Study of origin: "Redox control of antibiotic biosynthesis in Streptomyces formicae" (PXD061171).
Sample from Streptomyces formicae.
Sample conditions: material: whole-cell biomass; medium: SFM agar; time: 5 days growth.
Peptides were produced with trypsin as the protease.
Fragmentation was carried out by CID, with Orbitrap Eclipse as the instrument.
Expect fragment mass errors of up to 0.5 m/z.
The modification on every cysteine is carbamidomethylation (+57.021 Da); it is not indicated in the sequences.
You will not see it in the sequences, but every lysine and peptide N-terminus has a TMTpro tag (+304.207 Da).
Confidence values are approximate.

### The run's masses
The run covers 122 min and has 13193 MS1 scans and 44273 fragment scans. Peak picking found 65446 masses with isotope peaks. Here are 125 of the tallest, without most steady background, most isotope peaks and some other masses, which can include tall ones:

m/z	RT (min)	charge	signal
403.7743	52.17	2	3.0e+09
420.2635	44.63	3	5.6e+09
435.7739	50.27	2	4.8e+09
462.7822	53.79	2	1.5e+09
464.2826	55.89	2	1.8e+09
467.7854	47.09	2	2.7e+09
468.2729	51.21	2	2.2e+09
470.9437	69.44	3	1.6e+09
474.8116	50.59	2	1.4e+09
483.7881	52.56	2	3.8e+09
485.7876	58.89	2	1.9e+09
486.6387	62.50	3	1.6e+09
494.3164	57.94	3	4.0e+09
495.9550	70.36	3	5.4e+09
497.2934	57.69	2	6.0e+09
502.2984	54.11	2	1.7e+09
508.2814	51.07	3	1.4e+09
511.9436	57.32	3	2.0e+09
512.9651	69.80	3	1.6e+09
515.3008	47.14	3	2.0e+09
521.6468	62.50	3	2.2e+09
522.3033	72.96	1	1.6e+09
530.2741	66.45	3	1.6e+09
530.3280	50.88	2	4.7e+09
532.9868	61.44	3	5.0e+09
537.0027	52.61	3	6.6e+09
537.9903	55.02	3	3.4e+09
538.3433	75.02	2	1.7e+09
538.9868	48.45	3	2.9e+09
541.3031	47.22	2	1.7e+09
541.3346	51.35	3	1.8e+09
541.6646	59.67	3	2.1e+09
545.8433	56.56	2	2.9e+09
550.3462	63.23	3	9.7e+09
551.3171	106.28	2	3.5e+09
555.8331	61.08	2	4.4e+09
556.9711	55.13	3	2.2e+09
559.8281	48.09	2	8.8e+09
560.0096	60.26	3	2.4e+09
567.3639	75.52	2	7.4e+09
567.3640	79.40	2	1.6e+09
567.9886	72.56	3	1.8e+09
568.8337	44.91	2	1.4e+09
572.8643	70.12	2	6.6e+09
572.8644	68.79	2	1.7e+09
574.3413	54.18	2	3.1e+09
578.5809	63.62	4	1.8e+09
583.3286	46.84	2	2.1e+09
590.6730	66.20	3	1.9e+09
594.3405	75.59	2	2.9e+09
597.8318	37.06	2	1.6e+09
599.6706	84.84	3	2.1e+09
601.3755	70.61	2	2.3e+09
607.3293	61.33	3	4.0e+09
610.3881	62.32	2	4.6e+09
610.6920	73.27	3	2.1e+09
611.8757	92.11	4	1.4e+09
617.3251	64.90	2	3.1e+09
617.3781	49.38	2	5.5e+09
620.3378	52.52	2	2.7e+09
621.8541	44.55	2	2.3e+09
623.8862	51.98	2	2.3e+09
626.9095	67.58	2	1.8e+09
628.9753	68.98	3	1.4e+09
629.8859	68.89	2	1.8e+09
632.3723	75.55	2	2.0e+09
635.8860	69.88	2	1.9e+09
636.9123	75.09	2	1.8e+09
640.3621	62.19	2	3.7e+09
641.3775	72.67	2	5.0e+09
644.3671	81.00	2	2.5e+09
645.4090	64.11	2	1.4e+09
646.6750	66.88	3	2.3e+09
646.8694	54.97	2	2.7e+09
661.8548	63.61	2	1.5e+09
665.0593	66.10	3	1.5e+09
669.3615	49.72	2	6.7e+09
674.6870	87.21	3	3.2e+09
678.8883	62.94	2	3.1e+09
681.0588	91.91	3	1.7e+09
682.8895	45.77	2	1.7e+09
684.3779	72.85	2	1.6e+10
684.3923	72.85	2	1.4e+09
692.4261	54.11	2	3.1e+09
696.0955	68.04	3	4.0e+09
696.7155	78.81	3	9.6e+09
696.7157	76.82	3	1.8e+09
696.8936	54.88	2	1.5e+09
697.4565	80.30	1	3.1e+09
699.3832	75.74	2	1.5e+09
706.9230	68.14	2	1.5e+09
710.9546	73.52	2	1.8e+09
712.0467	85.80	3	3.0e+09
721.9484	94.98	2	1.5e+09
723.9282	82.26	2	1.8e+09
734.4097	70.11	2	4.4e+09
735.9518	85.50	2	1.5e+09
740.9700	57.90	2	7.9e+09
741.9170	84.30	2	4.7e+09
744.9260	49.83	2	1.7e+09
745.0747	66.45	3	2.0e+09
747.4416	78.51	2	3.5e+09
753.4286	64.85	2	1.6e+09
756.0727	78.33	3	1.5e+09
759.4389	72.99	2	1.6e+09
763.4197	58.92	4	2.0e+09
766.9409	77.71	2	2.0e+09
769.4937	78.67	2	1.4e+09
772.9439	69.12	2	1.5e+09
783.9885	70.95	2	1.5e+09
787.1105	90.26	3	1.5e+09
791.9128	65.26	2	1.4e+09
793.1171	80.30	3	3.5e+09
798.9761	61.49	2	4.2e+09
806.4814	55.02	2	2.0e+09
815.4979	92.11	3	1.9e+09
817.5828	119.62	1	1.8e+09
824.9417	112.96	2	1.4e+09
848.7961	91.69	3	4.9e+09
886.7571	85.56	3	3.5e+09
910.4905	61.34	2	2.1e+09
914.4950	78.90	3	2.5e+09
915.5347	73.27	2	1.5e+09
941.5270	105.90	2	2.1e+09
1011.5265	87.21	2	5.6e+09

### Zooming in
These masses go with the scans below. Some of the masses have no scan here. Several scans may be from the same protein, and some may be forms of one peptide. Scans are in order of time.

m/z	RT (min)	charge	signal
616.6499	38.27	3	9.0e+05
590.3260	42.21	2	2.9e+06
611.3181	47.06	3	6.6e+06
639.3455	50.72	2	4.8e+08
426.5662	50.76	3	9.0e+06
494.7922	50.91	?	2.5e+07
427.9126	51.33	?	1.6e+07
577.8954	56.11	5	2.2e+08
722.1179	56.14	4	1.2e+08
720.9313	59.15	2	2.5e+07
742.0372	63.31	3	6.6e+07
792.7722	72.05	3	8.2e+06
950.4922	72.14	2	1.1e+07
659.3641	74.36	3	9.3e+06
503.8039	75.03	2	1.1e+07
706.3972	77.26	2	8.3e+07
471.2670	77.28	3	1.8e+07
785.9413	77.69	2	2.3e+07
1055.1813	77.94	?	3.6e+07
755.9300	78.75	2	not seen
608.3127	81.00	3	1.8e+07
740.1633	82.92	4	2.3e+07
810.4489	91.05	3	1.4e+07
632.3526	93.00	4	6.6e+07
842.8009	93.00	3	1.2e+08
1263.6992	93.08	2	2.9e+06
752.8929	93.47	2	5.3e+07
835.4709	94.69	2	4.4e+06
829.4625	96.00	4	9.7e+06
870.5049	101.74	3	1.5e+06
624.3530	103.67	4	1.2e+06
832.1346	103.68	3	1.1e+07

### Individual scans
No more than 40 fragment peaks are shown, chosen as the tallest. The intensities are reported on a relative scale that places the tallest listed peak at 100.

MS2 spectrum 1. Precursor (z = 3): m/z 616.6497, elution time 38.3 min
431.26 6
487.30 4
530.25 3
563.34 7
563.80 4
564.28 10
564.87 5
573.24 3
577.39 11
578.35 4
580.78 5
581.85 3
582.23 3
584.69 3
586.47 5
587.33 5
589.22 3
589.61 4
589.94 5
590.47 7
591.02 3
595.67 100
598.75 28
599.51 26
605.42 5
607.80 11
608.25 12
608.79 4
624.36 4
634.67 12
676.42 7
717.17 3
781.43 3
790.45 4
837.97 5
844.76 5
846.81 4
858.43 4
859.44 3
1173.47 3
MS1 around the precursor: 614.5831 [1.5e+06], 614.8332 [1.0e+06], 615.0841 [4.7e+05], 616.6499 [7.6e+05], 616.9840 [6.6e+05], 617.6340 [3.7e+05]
Top hit: GNTVNAESM(ox)HAQLR
Posterior probability: 0.90
Fragment ions: 487.30 -> y4 | 577.39 -> b3 | 578.35 -> b3 M+1 | 624.36 -> y5 | 676.42 -> b4 | 790.45 -> b5 | 858.43 -> y7

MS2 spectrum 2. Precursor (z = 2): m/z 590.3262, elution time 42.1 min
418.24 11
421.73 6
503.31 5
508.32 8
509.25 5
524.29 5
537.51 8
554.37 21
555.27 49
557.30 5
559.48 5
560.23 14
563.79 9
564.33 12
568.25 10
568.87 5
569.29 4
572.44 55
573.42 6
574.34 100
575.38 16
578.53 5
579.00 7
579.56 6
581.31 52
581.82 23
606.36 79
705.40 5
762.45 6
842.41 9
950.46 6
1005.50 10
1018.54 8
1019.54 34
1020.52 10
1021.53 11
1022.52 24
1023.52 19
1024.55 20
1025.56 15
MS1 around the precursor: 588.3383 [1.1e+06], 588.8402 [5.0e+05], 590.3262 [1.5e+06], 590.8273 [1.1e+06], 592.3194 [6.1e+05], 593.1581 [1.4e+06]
Top hit: SVDVHYR
Posterior probability: 0.95
Fragment ions: 503.31 -> b6++ | 557.30 -> y4-NH3 | 574.34 -> y4 | 575.38 -> y4 M+1 | 578.53 -> a3 | 581.31 -> p-H2O++ | 606.36 -> b3 | 705.40 -> b4 | 842.41 -> b5 | 1005.50 -> b6

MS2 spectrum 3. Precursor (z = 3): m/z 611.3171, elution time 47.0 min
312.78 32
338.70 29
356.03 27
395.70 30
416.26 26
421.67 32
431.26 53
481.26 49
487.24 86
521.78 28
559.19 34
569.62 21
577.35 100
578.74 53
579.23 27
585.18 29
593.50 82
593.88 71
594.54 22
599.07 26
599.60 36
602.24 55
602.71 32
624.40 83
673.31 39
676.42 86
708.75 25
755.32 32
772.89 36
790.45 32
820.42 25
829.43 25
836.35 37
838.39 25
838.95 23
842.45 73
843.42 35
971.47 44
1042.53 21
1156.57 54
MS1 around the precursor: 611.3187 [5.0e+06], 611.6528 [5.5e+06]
Relative to scan 1, the neutral mass is about 16.00 Da lighter. Recurring here: scan 1's b3, b4, b5, y4 and y5. Shifted by that mass: that scan's y7 to 842.45.
Top hit: GNTVNAESMHAQLR
Posterior probability: 0.99
Fragment ions: 312.78 -> y5++ | 338.70 -> b4++ | 416.26 -> y3 | 421.67 -> y7++ | 487.24 -> y4 | 521.78 -> y9++ | 577.35 -> b3 | 578.74 -> y10++ | 624.40 -> y5 | 673.31 -> b10++ | 676.42 -> b4 | 708.75 -> b11++ | 755.32 -> y6 | 772.89 -> b12++ | 790.45 -> b5 | 820.42 -> b13-H2O++ | 829.43 -> b13++ | 842.45 -> y7 | 843.42 -> y7 M+1 | 971.47 -> y8 | 1042.53 -> y9 | 1156.57 -> y10

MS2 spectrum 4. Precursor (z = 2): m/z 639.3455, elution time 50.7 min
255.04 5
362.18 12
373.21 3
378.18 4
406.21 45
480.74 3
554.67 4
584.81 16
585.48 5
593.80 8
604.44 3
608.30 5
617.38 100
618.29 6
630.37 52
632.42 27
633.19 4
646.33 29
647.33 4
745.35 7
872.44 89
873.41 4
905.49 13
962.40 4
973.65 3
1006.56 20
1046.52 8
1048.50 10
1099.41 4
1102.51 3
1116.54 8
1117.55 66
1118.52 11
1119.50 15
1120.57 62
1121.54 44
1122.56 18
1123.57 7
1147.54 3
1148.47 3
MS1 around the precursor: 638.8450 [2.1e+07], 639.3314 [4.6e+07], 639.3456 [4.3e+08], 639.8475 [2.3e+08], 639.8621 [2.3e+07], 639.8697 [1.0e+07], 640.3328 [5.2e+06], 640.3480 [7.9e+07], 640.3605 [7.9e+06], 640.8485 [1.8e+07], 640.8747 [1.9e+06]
Top hit: TPEICTPR
Posterior probability: 0.99
Fragment ions: 373.21 -> y3 | 378.18 -> a1 | 406.21 -> b1 | 604.44 -> a3 | 630.37 -> p-H2O++ | 632.42 -> b3 | 646.33 -> y5 | 647.33 -> y5 M+1 | 745.35 -> b4 | 872.44 -> y7 | 873.41 -> y7 M+1 | 905.49 -> b5 | 1006.56 -> b6

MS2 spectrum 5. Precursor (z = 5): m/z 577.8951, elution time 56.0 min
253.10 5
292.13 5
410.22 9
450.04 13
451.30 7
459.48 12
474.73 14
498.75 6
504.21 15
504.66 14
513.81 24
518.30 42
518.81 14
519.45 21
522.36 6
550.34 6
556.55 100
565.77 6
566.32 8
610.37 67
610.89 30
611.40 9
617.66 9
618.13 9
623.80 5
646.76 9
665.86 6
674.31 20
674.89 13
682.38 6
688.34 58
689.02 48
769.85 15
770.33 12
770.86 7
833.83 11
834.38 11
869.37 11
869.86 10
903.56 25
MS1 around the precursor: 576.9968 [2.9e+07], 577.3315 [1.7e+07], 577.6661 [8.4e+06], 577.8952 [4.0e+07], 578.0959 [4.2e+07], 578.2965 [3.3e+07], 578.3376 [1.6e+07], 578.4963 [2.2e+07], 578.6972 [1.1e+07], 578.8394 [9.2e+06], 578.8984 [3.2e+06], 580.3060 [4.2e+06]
Top hit: HRVEFGESEYQAISEHCAK
Posterior probability: 0.99
Fragment ions: 410.22 -> y4++ | 450.04 -> y9+++ | 451.30 -> y1 | 459.48 -> b9+++ | 474.73 -> y5++ | 513.81 -> b10+++ | 518.30 -> y6++ | 522.36 -> y2 | 556.55 -> b11+++ | 610.37 -> y8++ | 623.80 -> b8++ | 646.76 -> b14+++ | 674.31 -> y9++ | 682.38 -> y3 | 688.34 -> b9++ | 769.85 -> b10++ | 833.83 -> b11++ | 869.37 -> b12++

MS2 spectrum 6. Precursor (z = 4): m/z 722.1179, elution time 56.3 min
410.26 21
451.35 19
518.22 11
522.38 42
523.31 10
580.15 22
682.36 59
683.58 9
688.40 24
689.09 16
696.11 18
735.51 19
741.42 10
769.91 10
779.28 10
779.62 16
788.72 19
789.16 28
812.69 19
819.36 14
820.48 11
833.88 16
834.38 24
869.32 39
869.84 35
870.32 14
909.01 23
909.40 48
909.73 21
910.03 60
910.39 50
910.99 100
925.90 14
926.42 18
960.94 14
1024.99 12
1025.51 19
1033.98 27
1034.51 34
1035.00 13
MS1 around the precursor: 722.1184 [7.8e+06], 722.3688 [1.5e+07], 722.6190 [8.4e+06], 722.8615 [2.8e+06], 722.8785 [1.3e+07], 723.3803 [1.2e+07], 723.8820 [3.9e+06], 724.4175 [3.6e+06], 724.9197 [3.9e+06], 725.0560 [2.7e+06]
The same neutral mass as scan 5, at another charge and at about the same time. Recurring here: scan 5's b9++, b10++, b12++, y1, y2, y3 and y4++.
Top hit: HRVEFGESEYQAISEHCAK
Posterior probability: 0.99
Fragment ions: 410.26 -> y4++ | 451.35 -> y1 | 522.38 -> y2 | 523.31 -> y2 M+1 | 682.36 -> y3 | 688.40 -> b9++ | 769.91 -> b10++ | 819.36 -> y4 | 834.38 -> b11++ | 869.32 -> b12++ | 926.42 -> b13++ | 1034.51 -> b15++

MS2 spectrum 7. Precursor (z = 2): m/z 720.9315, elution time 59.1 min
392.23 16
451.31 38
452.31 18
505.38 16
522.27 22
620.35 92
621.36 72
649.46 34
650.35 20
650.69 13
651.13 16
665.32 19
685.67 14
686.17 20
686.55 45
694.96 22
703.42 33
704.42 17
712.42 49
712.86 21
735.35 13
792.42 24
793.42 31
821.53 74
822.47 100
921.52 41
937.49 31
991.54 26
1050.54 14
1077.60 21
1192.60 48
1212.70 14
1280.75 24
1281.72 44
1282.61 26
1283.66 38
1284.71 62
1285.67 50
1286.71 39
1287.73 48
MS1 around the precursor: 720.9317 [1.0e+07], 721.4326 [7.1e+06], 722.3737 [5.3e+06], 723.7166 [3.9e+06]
Top hit: SLDGDVVK
Posterior probability: 0.95
Fragment ions: 392.23 -> b1 | 451.31 -> y1 | 505.38 -> b2 | 620.35 -> b3 | 649.46 -> y3 | 792.42 -> b5 | 821.53 -> y5

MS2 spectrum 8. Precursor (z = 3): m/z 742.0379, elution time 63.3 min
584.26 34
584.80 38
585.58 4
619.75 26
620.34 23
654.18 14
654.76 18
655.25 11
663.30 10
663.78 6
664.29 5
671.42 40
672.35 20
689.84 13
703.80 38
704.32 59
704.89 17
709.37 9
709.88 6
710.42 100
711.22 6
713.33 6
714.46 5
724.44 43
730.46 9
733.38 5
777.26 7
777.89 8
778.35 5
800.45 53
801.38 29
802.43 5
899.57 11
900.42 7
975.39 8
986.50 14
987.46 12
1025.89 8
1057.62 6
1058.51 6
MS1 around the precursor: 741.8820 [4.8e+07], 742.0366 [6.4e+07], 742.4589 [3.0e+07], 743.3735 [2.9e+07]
Top hit: AM(ox)WGSDQAASVEPQGLTR
Posterior probability: 0.90
Fragment ions: 619.75 -> b9++ or y12-H2O++ | 663.30 -> b10++ | 671.42 -> y6 | 672.35 -> y6 M+1 | 703.80 -> b11-H2O++ | 709.37 -> b3 | 800.45 -> y7 | 801.38 -> y7 M+1 | 899.57 -> y8 | 900.42 -> y8 M+1 | 986.50 -> y9 | 1057.62 -> y10

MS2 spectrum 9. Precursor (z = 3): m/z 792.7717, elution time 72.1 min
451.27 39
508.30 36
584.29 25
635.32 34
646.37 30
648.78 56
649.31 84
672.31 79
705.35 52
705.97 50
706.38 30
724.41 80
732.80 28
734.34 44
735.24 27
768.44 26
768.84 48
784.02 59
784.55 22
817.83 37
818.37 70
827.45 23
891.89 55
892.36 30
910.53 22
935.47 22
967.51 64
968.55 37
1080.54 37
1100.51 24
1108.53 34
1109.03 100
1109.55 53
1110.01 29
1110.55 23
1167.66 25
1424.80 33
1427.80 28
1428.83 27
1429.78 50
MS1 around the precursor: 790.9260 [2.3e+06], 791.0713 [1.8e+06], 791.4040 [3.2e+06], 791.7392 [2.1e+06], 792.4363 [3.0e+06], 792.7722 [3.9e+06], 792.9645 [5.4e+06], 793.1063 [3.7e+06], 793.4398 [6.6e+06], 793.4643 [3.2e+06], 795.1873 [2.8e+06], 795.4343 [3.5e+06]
Top hit: AAVAQGIDHELGSVESGK
Posterior probability: 0.90
Fragment ions: 451.27 -> y1 | 508.30 -> y2 | 584.29 -> b9++ | 649.31 -> b10++ | 705.35 -> b11++ | 724.41 -> y4 | 734.34 -> b12++ | 768.44 -> b13-H2O++ | 891.89 -> b15++ | 910.53 -> y6 | 935.47 -> b16++ | 967.51 -> y7 | 968.55 -> y7 M+1 | 1080.54 -> y8 | 1167.66 -> b9

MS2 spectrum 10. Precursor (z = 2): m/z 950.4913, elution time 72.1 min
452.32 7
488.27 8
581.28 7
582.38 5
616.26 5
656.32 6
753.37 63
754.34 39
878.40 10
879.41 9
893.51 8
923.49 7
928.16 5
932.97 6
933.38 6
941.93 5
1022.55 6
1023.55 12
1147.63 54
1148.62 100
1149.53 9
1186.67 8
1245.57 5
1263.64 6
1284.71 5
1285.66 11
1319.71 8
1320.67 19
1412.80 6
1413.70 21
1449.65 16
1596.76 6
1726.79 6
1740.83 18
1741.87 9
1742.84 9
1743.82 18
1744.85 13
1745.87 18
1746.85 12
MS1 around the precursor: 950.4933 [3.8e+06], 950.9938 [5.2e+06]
Top hit: FEGDGLVYVQPSER
Posterior probability: 0.99
Fragment ions: 452.32 -> b1 | 488.27 -> y4 | 581.28 -> b2 | 616.26 -> y5 | 753.37 -> b4 | 754.34 -> b4 M+1 | 878.40 -> y7 | 923.49 -> b6 | 1022.55 -> b7 | 1147.63 -> y10 | 1245.57 -> y11-NH3 | 1284.71 -> b9 | 1319.71 -> y12 | 1412.80 -> b10 | 1596.76 -> b12

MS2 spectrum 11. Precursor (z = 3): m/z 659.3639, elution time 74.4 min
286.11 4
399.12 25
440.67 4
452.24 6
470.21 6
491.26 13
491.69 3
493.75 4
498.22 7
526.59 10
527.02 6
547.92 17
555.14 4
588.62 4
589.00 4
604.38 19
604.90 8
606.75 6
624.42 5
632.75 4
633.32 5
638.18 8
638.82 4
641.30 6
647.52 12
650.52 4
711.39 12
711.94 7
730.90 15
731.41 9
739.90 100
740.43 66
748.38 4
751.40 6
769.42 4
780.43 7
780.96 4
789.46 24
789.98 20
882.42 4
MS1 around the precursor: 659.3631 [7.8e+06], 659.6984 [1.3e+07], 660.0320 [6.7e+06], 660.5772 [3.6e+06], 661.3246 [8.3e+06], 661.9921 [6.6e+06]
Top hit: no peptide assigned

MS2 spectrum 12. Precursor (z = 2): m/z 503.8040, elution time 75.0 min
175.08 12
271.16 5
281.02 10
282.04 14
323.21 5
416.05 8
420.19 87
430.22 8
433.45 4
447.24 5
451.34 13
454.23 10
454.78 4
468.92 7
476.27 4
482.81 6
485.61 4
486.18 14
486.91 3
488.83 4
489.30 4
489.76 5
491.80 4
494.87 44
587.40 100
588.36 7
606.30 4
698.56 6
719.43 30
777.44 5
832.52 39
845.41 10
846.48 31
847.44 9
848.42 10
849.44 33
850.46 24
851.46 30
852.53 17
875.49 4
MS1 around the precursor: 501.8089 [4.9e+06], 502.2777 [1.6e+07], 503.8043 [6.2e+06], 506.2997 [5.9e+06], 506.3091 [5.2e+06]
Top hit: no confident match

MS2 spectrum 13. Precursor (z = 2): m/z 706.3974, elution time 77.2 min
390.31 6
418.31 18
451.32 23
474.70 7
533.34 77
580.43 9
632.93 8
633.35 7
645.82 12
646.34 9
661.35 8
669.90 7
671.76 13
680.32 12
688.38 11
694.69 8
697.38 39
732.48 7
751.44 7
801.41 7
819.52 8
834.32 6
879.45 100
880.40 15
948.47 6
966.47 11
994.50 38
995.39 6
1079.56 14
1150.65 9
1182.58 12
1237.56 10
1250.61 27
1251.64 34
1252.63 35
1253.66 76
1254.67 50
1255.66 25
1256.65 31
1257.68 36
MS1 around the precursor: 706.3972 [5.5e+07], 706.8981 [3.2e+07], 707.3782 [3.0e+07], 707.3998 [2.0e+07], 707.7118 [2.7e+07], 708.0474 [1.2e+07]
Top hit: LDGAASFLASR
Posterior probability: 0.99
Fragment ions: 390.31 -> a1 | 418.31 -> b1 | 533.34 -> b2 | 633.35 -> a4 | 661.35 -> b4 | 680.32 -> y6 | 697.38 -> p-H2O++ | 732.48 -> b5 | 751.44 -> y7 | 801.41 -> b6-H2O | 819.52 -> b6 | 879.45 -> y9 | 880.40 -> y9 M+1 | 948.47 -> b7-H2O | 966.47 -> b7 | 994.50 -> y10 | 995.39 -> y10 M+1 | 1079.56 -> b8 | 1150.65 -> b9 | 1237.56 -> b10

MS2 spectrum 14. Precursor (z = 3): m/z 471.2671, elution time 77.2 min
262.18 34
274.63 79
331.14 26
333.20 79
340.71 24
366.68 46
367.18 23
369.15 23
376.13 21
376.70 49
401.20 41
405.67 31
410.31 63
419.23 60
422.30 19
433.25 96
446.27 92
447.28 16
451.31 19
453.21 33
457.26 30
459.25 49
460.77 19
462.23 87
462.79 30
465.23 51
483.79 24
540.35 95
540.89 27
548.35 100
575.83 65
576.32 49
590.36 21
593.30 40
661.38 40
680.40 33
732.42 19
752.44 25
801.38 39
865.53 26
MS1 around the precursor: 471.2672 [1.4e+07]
Same neutral mass as scan 13, in a different charge state and at about the same time. The peaks in common include that scan's b4, b5 and y6.
Top hit: LDGAASFLASR
Posterior probability: 0.99
Fragment ions: 262.18 -> y2 | 333.20 -> y3 | 340.71 -> y6++ | 366.68 -> b5++ | 376.70 -> y7++ | 401.20 -> b6-H2O++ | 410.31 -> b6++ | 446.27 -> y4 | 447.28 -> y4 M+1 | 465.23 -> p-H2O+++ | 483.79 -> b7++ | 540.35 -> b8++ | 575.83 -> b9++ | 590.36 -> b3 | 593.30 -> y5 | 661.38 -> b4 | 680.40 -> y6 | 732.42 -> b5

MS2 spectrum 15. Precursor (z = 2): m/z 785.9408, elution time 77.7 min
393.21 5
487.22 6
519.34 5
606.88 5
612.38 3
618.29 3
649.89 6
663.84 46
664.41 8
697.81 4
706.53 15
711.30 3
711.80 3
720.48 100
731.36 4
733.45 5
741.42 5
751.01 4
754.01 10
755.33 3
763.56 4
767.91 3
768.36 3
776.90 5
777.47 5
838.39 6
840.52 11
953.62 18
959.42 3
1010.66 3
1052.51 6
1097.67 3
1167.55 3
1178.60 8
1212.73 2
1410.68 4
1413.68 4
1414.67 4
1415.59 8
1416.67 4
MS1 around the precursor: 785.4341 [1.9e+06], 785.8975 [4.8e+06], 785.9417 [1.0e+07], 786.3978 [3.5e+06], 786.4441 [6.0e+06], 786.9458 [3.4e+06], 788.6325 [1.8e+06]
Top hit: HAVEVLGSDNIL
Posterior probability: 0.99
Fragment ions: 612.38 -> b3 | 618.29 -> y6 | 663.84 -> b10++ | 720.48 -> b11++ | 731.36 -> y7 | 741.42 -> b4 | 840.52 -> b5 | 953.62 -> b6 | 959.42 -> y9 | 1010.66 -> b7 | 1097.67 -> b8 | 1212.73 -> b9

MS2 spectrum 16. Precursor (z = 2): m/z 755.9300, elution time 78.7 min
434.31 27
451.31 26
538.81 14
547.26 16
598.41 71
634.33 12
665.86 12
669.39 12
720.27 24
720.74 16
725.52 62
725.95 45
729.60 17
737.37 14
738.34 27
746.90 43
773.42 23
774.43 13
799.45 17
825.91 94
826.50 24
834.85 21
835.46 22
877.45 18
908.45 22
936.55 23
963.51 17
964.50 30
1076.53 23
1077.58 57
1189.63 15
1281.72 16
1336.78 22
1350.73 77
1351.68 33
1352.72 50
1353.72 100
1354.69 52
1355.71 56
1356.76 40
Top hit: ELSGASNILFR
Posterior probability: 0.99
Fragment ions: 434.31 -> b1 | 547.26 -> b2 | 634.33 -> b3 | 746.90 -> p-H2O++ | 877.45 -> y8 | 963.51 -> b7 | 964.50 -> y9 | 1076.53 -> b8 | 1077.58 -> y10 | 1189.63 -> b9 | 1336.78 -> b10

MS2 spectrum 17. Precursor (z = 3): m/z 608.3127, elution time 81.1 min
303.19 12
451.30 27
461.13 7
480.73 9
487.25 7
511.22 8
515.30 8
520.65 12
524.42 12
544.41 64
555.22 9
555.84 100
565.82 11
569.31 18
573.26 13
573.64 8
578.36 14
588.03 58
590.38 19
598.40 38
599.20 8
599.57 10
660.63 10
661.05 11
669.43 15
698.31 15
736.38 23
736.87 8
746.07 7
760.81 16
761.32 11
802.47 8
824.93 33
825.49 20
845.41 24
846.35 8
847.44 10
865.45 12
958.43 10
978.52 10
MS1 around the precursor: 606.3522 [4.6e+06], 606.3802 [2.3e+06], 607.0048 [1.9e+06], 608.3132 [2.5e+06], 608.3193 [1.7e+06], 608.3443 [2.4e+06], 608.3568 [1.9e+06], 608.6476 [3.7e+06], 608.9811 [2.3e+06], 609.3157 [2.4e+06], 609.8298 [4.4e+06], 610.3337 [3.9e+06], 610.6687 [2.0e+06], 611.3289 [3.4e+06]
Top hit: ICWTLFEHEQR
Posterior probability: 0.99
Fragment ions: 303.19 -> y2 | 569.31 -> y4 | 578.36 -> b2 | 698.31 -> y5 | 736.38 -> a3 | 760.81 -> b9++ | 824.93 -> b10++ | 845.41 -> y6 | 846.35 -> y6 M+1 | 847.44 -> b4-H2O | 865.45 -> b4 | 958.43 -> y7 | 978.52 -> b5

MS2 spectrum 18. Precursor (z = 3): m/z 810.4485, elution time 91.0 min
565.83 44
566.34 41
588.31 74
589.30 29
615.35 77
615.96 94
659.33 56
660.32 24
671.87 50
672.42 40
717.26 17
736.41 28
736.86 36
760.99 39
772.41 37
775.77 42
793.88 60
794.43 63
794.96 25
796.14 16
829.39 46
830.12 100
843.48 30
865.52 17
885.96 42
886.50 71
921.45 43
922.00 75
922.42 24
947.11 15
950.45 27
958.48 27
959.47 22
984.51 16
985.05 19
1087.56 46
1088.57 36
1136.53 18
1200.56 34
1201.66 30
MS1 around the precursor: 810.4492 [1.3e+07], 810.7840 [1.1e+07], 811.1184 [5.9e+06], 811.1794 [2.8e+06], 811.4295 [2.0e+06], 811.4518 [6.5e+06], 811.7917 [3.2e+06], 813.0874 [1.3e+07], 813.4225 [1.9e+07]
Top hit: RVTPTEAAVIEDALAGVEAGR
Posterior probability: 0.99
Fragment ions: 565.83 -> b8++ | 588.31 -> y6 | 589.30 -> y6 M+1 | 615.35 -> b9++ | 659.33 -> y7 | 660.32 -> y7 M+1 | 671.87 -> b10++ | 736.86 -> b11++ | 772.41 -> y8 | 794.43 -> b12++ | 829.39 -> b13++ | 843.48 -> y9 | 885.96 -> b14++ | 922.00 -> b15++ | 950.45 -> b16++ | 958.48 -> y10 | 985.05 -> y20++ | 1087.56 -> y11 | 1088.57 -> y11 M+1 | 1200.56 -> y12 | 1201.66 -> y12 M+1

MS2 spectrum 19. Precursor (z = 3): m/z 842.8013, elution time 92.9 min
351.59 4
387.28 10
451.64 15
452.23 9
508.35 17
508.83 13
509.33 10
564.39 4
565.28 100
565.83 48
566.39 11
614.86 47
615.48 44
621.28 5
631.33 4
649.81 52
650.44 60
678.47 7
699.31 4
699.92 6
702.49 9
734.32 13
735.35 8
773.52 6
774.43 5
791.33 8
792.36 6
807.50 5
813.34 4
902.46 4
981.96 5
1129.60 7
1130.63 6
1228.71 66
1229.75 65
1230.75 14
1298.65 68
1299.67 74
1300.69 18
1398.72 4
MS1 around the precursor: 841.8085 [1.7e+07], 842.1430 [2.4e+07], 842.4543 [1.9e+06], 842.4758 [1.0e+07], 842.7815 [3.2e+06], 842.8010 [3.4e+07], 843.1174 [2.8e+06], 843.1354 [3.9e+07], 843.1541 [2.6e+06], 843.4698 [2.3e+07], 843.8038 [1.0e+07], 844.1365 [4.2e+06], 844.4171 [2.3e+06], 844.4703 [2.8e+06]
Top hit: IAAAAAENLVPCSFELGGK
Posterior probability: 0.99
Fragment ions: 387.28 -> b6++ | 508.35 -> y2 | 508.83 -> b8++ | 565.28 -> y3 | 565.83 -> b9++ | 614.86 -> b10++ | 631.33 -> b4 | 649.81 -> y9++ | 678.47 -> y4 | 699.31 -> y10++ | 702.49 -> b5 | 734.32 -> b12-H2O++ | 773.52 -> b6 | 807.50 -> y5 | 902.46 -> b7 | 1129.60 -> b9 | 1130.63 -> b9 M+1 | 1228.71 -> b10 | 1298.65 -> y9

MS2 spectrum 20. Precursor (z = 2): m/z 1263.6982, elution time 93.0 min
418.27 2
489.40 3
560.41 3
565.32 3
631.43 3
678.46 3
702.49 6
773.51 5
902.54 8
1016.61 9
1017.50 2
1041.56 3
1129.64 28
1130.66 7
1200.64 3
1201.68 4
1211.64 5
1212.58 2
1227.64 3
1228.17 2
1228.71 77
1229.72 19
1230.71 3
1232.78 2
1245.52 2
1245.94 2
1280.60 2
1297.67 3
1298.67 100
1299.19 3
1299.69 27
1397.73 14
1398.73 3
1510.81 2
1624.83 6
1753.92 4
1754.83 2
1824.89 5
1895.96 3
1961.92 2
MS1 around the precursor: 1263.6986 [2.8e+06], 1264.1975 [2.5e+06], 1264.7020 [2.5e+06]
Same neutral mass as scan 19, in a different charge state and at about the same time. Shared peaks include that scan's b5, b6, b7, b9, b10, y3, y4 and y9.
Top hit: IAAAAAENLVPCSFELGGK
Posterior probability: 0.99
Fragment ions: 418.27 -> b1 | 489.40 -> b2 | 560.41 -> b3 | 565.32 -> y3 | 631.43 -> b4 | 678.46 -> y4 | 702.49 -> b5 | 773.51 -> b6 | 902.54 -> b7 | 1016.61 -> b8 | 1017.50 -> b8 M+1 | 1041.56 -> y7 | 1129.64 -> b9 | 1130.66 -> b9 M+1 | 1200.64 -> a10 | 1201.68 -> y8 | 1211.64 -> b10-NH3 | 1212.58 -> b10-NH3 M+1 | 1228.71 -> b10 | 1229.72 -> b10 M+1 | 1280.60 -> y9-H2O | 1298.67 -> y9 | 1397.73 -> y10 | 1398.73 -> y10 M+1 | 1510.81 -> y11 | 1624.83 -> y12 | 1753.92 -> y13 | 1754.83 -> y13 M+1 | 1824.89 -> y14 | 1895.96 -> y15 | 1961.92 -> b16

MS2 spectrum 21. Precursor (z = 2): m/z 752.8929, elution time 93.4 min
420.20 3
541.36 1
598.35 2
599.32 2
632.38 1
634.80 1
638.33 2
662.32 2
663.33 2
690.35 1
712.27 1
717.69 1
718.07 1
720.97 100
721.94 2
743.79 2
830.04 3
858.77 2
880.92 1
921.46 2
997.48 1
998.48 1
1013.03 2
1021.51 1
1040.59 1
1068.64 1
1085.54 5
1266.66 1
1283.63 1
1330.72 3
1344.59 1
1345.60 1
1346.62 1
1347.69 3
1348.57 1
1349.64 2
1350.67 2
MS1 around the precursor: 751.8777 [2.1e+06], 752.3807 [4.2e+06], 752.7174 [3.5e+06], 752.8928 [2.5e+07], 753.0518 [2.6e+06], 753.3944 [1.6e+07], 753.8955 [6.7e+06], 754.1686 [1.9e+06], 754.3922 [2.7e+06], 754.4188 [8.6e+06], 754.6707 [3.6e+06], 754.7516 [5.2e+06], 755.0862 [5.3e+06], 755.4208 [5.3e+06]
Top hit: DAFLGLFM(ox)DR
Posterior probability: 0.90
Fragment ions: 420.20 -> b1 | 743.79 -> p-H2O++ | 1085.54 -> y9 | 1330.72 -> b9

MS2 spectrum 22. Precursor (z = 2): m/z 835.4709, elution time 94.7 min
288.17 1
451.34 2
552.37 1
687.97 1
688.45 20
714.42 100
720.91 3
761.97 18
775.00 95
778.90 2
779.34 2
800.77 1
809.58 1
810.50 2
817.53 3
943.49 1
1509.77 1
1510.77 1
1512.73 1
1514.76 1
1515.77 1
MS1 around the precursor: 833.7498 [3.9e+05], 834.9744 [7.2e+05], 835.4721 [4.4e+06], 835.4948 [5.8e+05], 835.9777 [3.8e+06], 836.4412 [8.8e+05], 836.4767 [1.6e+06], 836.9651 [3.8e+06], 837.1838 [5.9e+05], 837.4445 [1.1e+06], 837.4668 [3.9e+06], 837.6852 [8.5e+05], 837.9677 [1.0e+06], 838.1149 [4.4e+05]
Top hit: unidentified

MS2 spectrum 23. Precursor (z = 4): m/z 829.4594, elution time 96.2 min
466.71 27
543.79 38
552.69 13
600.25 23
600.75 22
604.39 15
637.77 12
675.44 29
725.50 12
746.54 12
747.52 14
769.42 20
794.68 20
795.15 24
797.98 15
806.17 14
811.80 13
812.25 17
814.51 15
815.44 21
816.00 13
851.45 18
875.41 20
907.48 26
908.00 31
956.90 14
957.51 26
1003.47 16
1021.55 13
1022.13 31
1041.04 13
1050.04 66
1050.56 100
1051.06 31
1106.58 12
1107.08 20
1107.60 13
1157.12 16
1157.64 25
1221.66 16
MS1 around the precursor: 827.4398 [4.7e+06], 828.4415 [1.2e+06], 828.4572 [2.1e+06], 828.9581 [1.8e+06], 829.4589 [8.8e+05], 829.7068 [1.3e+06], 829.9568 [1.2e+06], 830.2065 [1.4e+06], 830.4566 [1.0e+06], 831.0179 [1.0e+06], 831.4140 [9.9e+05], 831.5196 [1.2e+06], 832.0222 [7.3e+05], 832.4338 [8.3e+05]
Top hit: AEVAAEGATLGEVIADLEKNHTGIAAR
Posterior probability: 0.99
Fragment ions: 604.39 -> b3 | 675.44 -> b4 | 725.50 -> y7 | 746.54 -> b5 | 875.41 -> b6 | 907.48 -> y14++ | 1003.47 -> b8 | 1021.55 -> y16++ | 1050.04 -> y17++ | 1106.58 -> y18++ | 1157.12 -> y19++

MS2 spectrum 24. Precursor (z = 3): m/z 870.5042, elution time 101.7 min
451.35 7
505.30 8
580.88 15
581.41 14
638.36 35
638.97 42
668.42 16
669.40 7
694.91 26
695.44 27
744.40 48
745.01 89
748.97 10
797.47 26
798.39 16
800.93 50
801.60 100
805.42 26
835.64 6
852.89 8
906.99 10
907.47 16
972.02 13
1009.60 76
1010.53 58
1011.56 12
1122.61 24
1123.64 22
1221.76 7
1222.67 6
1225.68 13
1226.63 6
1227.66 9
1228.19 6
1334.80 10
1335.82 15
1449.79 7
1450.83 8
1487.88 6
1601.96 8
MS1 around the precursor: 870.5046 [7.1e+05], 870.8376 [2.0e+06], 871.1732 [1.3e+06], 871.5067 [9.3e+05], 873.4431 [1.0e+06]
Top hit: IRPAVGFDDLVLPDEPLGLLR
Posterior probability: 0.90
Fragment ions: 505.30 -> y9++ | 580.88 -> b8++ | 638.36 -> b9++ | 668.42 -> y6 | 669.40 -> y6 M+1 | 694.91 -> b10++ | 744.40 -> b11++ | 797.47 -> y7 | 798.39 -> y7 M+1 | 800.93 -> b12++ | 907.47 -> b14++ | 972.02 -> b15++ | 1009.60 -> y9 | 1010.53 -> y9 M+1 | 1122.61 -> y10 | 1221.76 -> y11 | 1222.67 -> y11 M+1 | 1334.80 -> y12 | 1449.79 -> y13 | 1487.88 -> b11

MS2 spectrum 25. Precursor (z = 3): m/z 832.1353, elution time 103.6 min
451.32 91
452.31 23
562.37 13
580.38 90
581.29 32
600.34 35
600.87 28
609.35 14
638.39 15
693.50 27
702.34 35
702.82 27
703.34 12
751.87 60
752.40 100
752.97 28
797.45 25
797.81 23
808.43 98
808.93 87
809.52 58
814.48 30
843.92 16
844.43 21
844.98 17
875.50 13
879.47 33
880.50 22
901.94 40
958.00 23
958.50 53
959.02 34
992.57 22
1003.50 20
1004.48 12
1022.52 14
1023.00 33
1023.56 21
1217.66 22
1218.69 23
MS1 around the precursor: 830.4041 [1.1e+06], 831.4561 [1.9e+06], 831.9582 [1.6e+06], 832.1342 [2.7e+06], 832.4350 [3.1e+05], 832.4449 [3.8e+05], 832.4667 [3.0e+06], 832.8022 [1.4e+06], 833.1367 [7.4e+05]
Top hit: AEVAAEGATLGEVIADLEK
Posterior probability: 0.99
Fragment ions: 451.32 -> y1 | 452.31 -> y1 M+1 | 562.37 -> y2-H2O | 580.38 -> y2 | 581.29 -> y2 M+1 | 600.34 -> b10-H2O++ | 609.35 -> b10++ | 693.50 -> y3 | 702.34 -> b12++ | 752.40 -> b13++ | 808.93 -> b14++ | 844.43 -> b15++ | 875.50 -> b6 | 879.47 -> y5 | 880.50 -> y5 M+1 | 901.94 -> b16++ | 958.50 -> b17++ | 992.57 -> y6 | 1003.50 -> b8 | 1004.48 -> b8 M+1 | 1023.00 -> b18++ | 1217.66 -> b10

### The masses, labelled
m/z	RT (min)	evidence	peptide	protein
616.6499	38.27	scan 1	GNTVNAESM(ox)HAQLR	ureC
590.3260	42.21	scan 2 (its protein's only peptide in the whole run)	SVDVHYR	Polymerase nucleotidyl transferase domain-containing protein (A0A291Q626) (rests on one peptide)
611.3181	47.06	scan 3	GNTVNAESMHAQLR	ureC
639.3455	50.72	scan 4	TPEICTPR	N-acetylneuraminate synthase (A0A291QES1)
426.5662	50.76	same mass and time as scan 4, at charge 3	TPEICTPR	N-acetylneuraminate synthase (A0A291QES1)
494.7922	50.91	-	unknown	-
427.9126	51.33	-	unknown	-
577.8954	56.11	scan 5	HRVEFGESEYQAISEHCAK	N-acetylneuraminate synthase (A0A291QES1)
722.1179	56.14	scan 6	HRVEFGESEYQAISEHCAK	N-acetylneuraminate synthase (A0A291QES1)
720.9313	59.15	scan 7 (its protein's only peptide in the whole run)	SLDGDVVK	Putative iron binding protein from the HesB_IscA_SufA family (A0A291Q6U9) (rests on one peptide)
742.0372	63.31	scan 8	AM(ox)WGSDQAASVEPQGLTR	N-acetylneuraminate synthase (A0A291QES1)
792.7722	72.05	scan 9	AAVAQGIDHELGSVESGK	ureC
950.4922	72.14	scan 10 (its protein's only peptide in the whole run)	FEGDGLVYVQPSER	AIM24 family protein (A0ABY3WYL9) (rests on one peptide)
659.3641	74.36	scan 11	unknown	-
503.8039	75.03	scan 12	unknown	-
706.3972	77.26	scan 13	LDGAASFLASR	Beta-phosphoglucomutase (A0A291QL20)
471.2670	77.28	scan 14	LDGAASFLASR	Beta-phosphoglucomutase (A0A291QL20)
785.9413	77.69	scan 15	HAVEVLGSDNIL	N-acetylneuraminate synthase (A0A291QES1)
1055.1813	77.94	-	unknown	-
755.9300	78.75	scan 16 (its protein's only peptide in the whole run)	ELSGASNILFR	dapD (rests on one peptide)
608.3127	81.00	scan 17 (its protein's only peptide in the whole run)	ICWTLFEHEQR	Putative membrane protein (A0A291Q8Y0) (rests on one peptide)
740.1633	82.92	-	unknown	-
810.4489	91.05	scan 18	RVTPTEAAVIEDALAGVEAGR	Beta-phosphoglucomutase (A0A291QL20)
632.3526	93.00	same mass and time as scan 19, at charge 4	IAAAAAENLVPCSFELGGK	5-carboxymethyl-2-hydroxymuconate semialdehyde dehydrogenase (A0A291Q7U1)
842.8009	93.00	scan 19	IAAAAAENLVPCSFELGGK	5-carboxymethyl-2-hydroxymuconate semialdehyde dehydrogenase (A0A291Q7U1)
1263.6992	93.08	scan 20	IAAAAAENLVPCSFELGGK	5-carboxymethyl-2-hydroxymuconate semialdehyde dehydrogenase (A0A291Q7U1)
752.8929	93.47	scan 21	DAFLGLFM(ox)DR	5-carboxymethyl-2-hydroxymuconate semialdehyde dehydrogenase (A0A291Q7U1)
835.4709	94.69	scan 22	unknown	-
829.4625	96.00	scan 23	AEVAAEGATLGEVIADLEKNHTGIAAR	MoaD and/or ThiS family protein (A0A291QAG8)
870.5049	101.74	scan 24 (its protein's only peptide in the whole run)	IRPAVGFDDLVLPDEPLGLLR	ATPase, AAA family (A0A291QG69) (rests on one peptide)
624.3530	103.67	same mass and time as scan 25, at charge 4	AEVAAEGATLGEVIADLEK	MoaD and/or ThiS family protein (A0A291QAG8)
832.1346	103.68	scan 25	AEVAAEGATLGEVIADLEK	MoaD and/or ThiS family protein (A0A291QAG8)

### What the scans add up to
- Scans 1, 3 and 9: 2 peptides of Urease subunit alpha (ureC, A0A291Q0W6). These scans cover residues 204-217 and 417-434 of its 573 residues.
- Scans 4, 5, 6, 8 and 15: 4 peptides of N-acetylneuraminate synthase (KY5_4998, A0A291QES1). These scans cover residues 65-72, 93-111, 174-185 and 249-266 of its 316 residues.
- Scans 13, 14 and 18: 2 peptides of Beta-phosphoglucomutase (KY5_7209, A0A291QL20). These scans cover residues 69-79 and 181-201 of its 245 residues.
- Scans 19, 20 and 21: 2 peptides of 5-carboxymethyl-2-hydroxymuconate semialdehyde dehydrogenase (KY5_2590c, A0A291Q7U1). These scans cover residues 255-273 and 316-325 of its 507 residues.
- Scans 23 and 25: 2 peptides of MoaD and/or ThiS family protein (KY5_3671c, A0A291QAG8). These scans cover residues 19-45 of its 91 residues.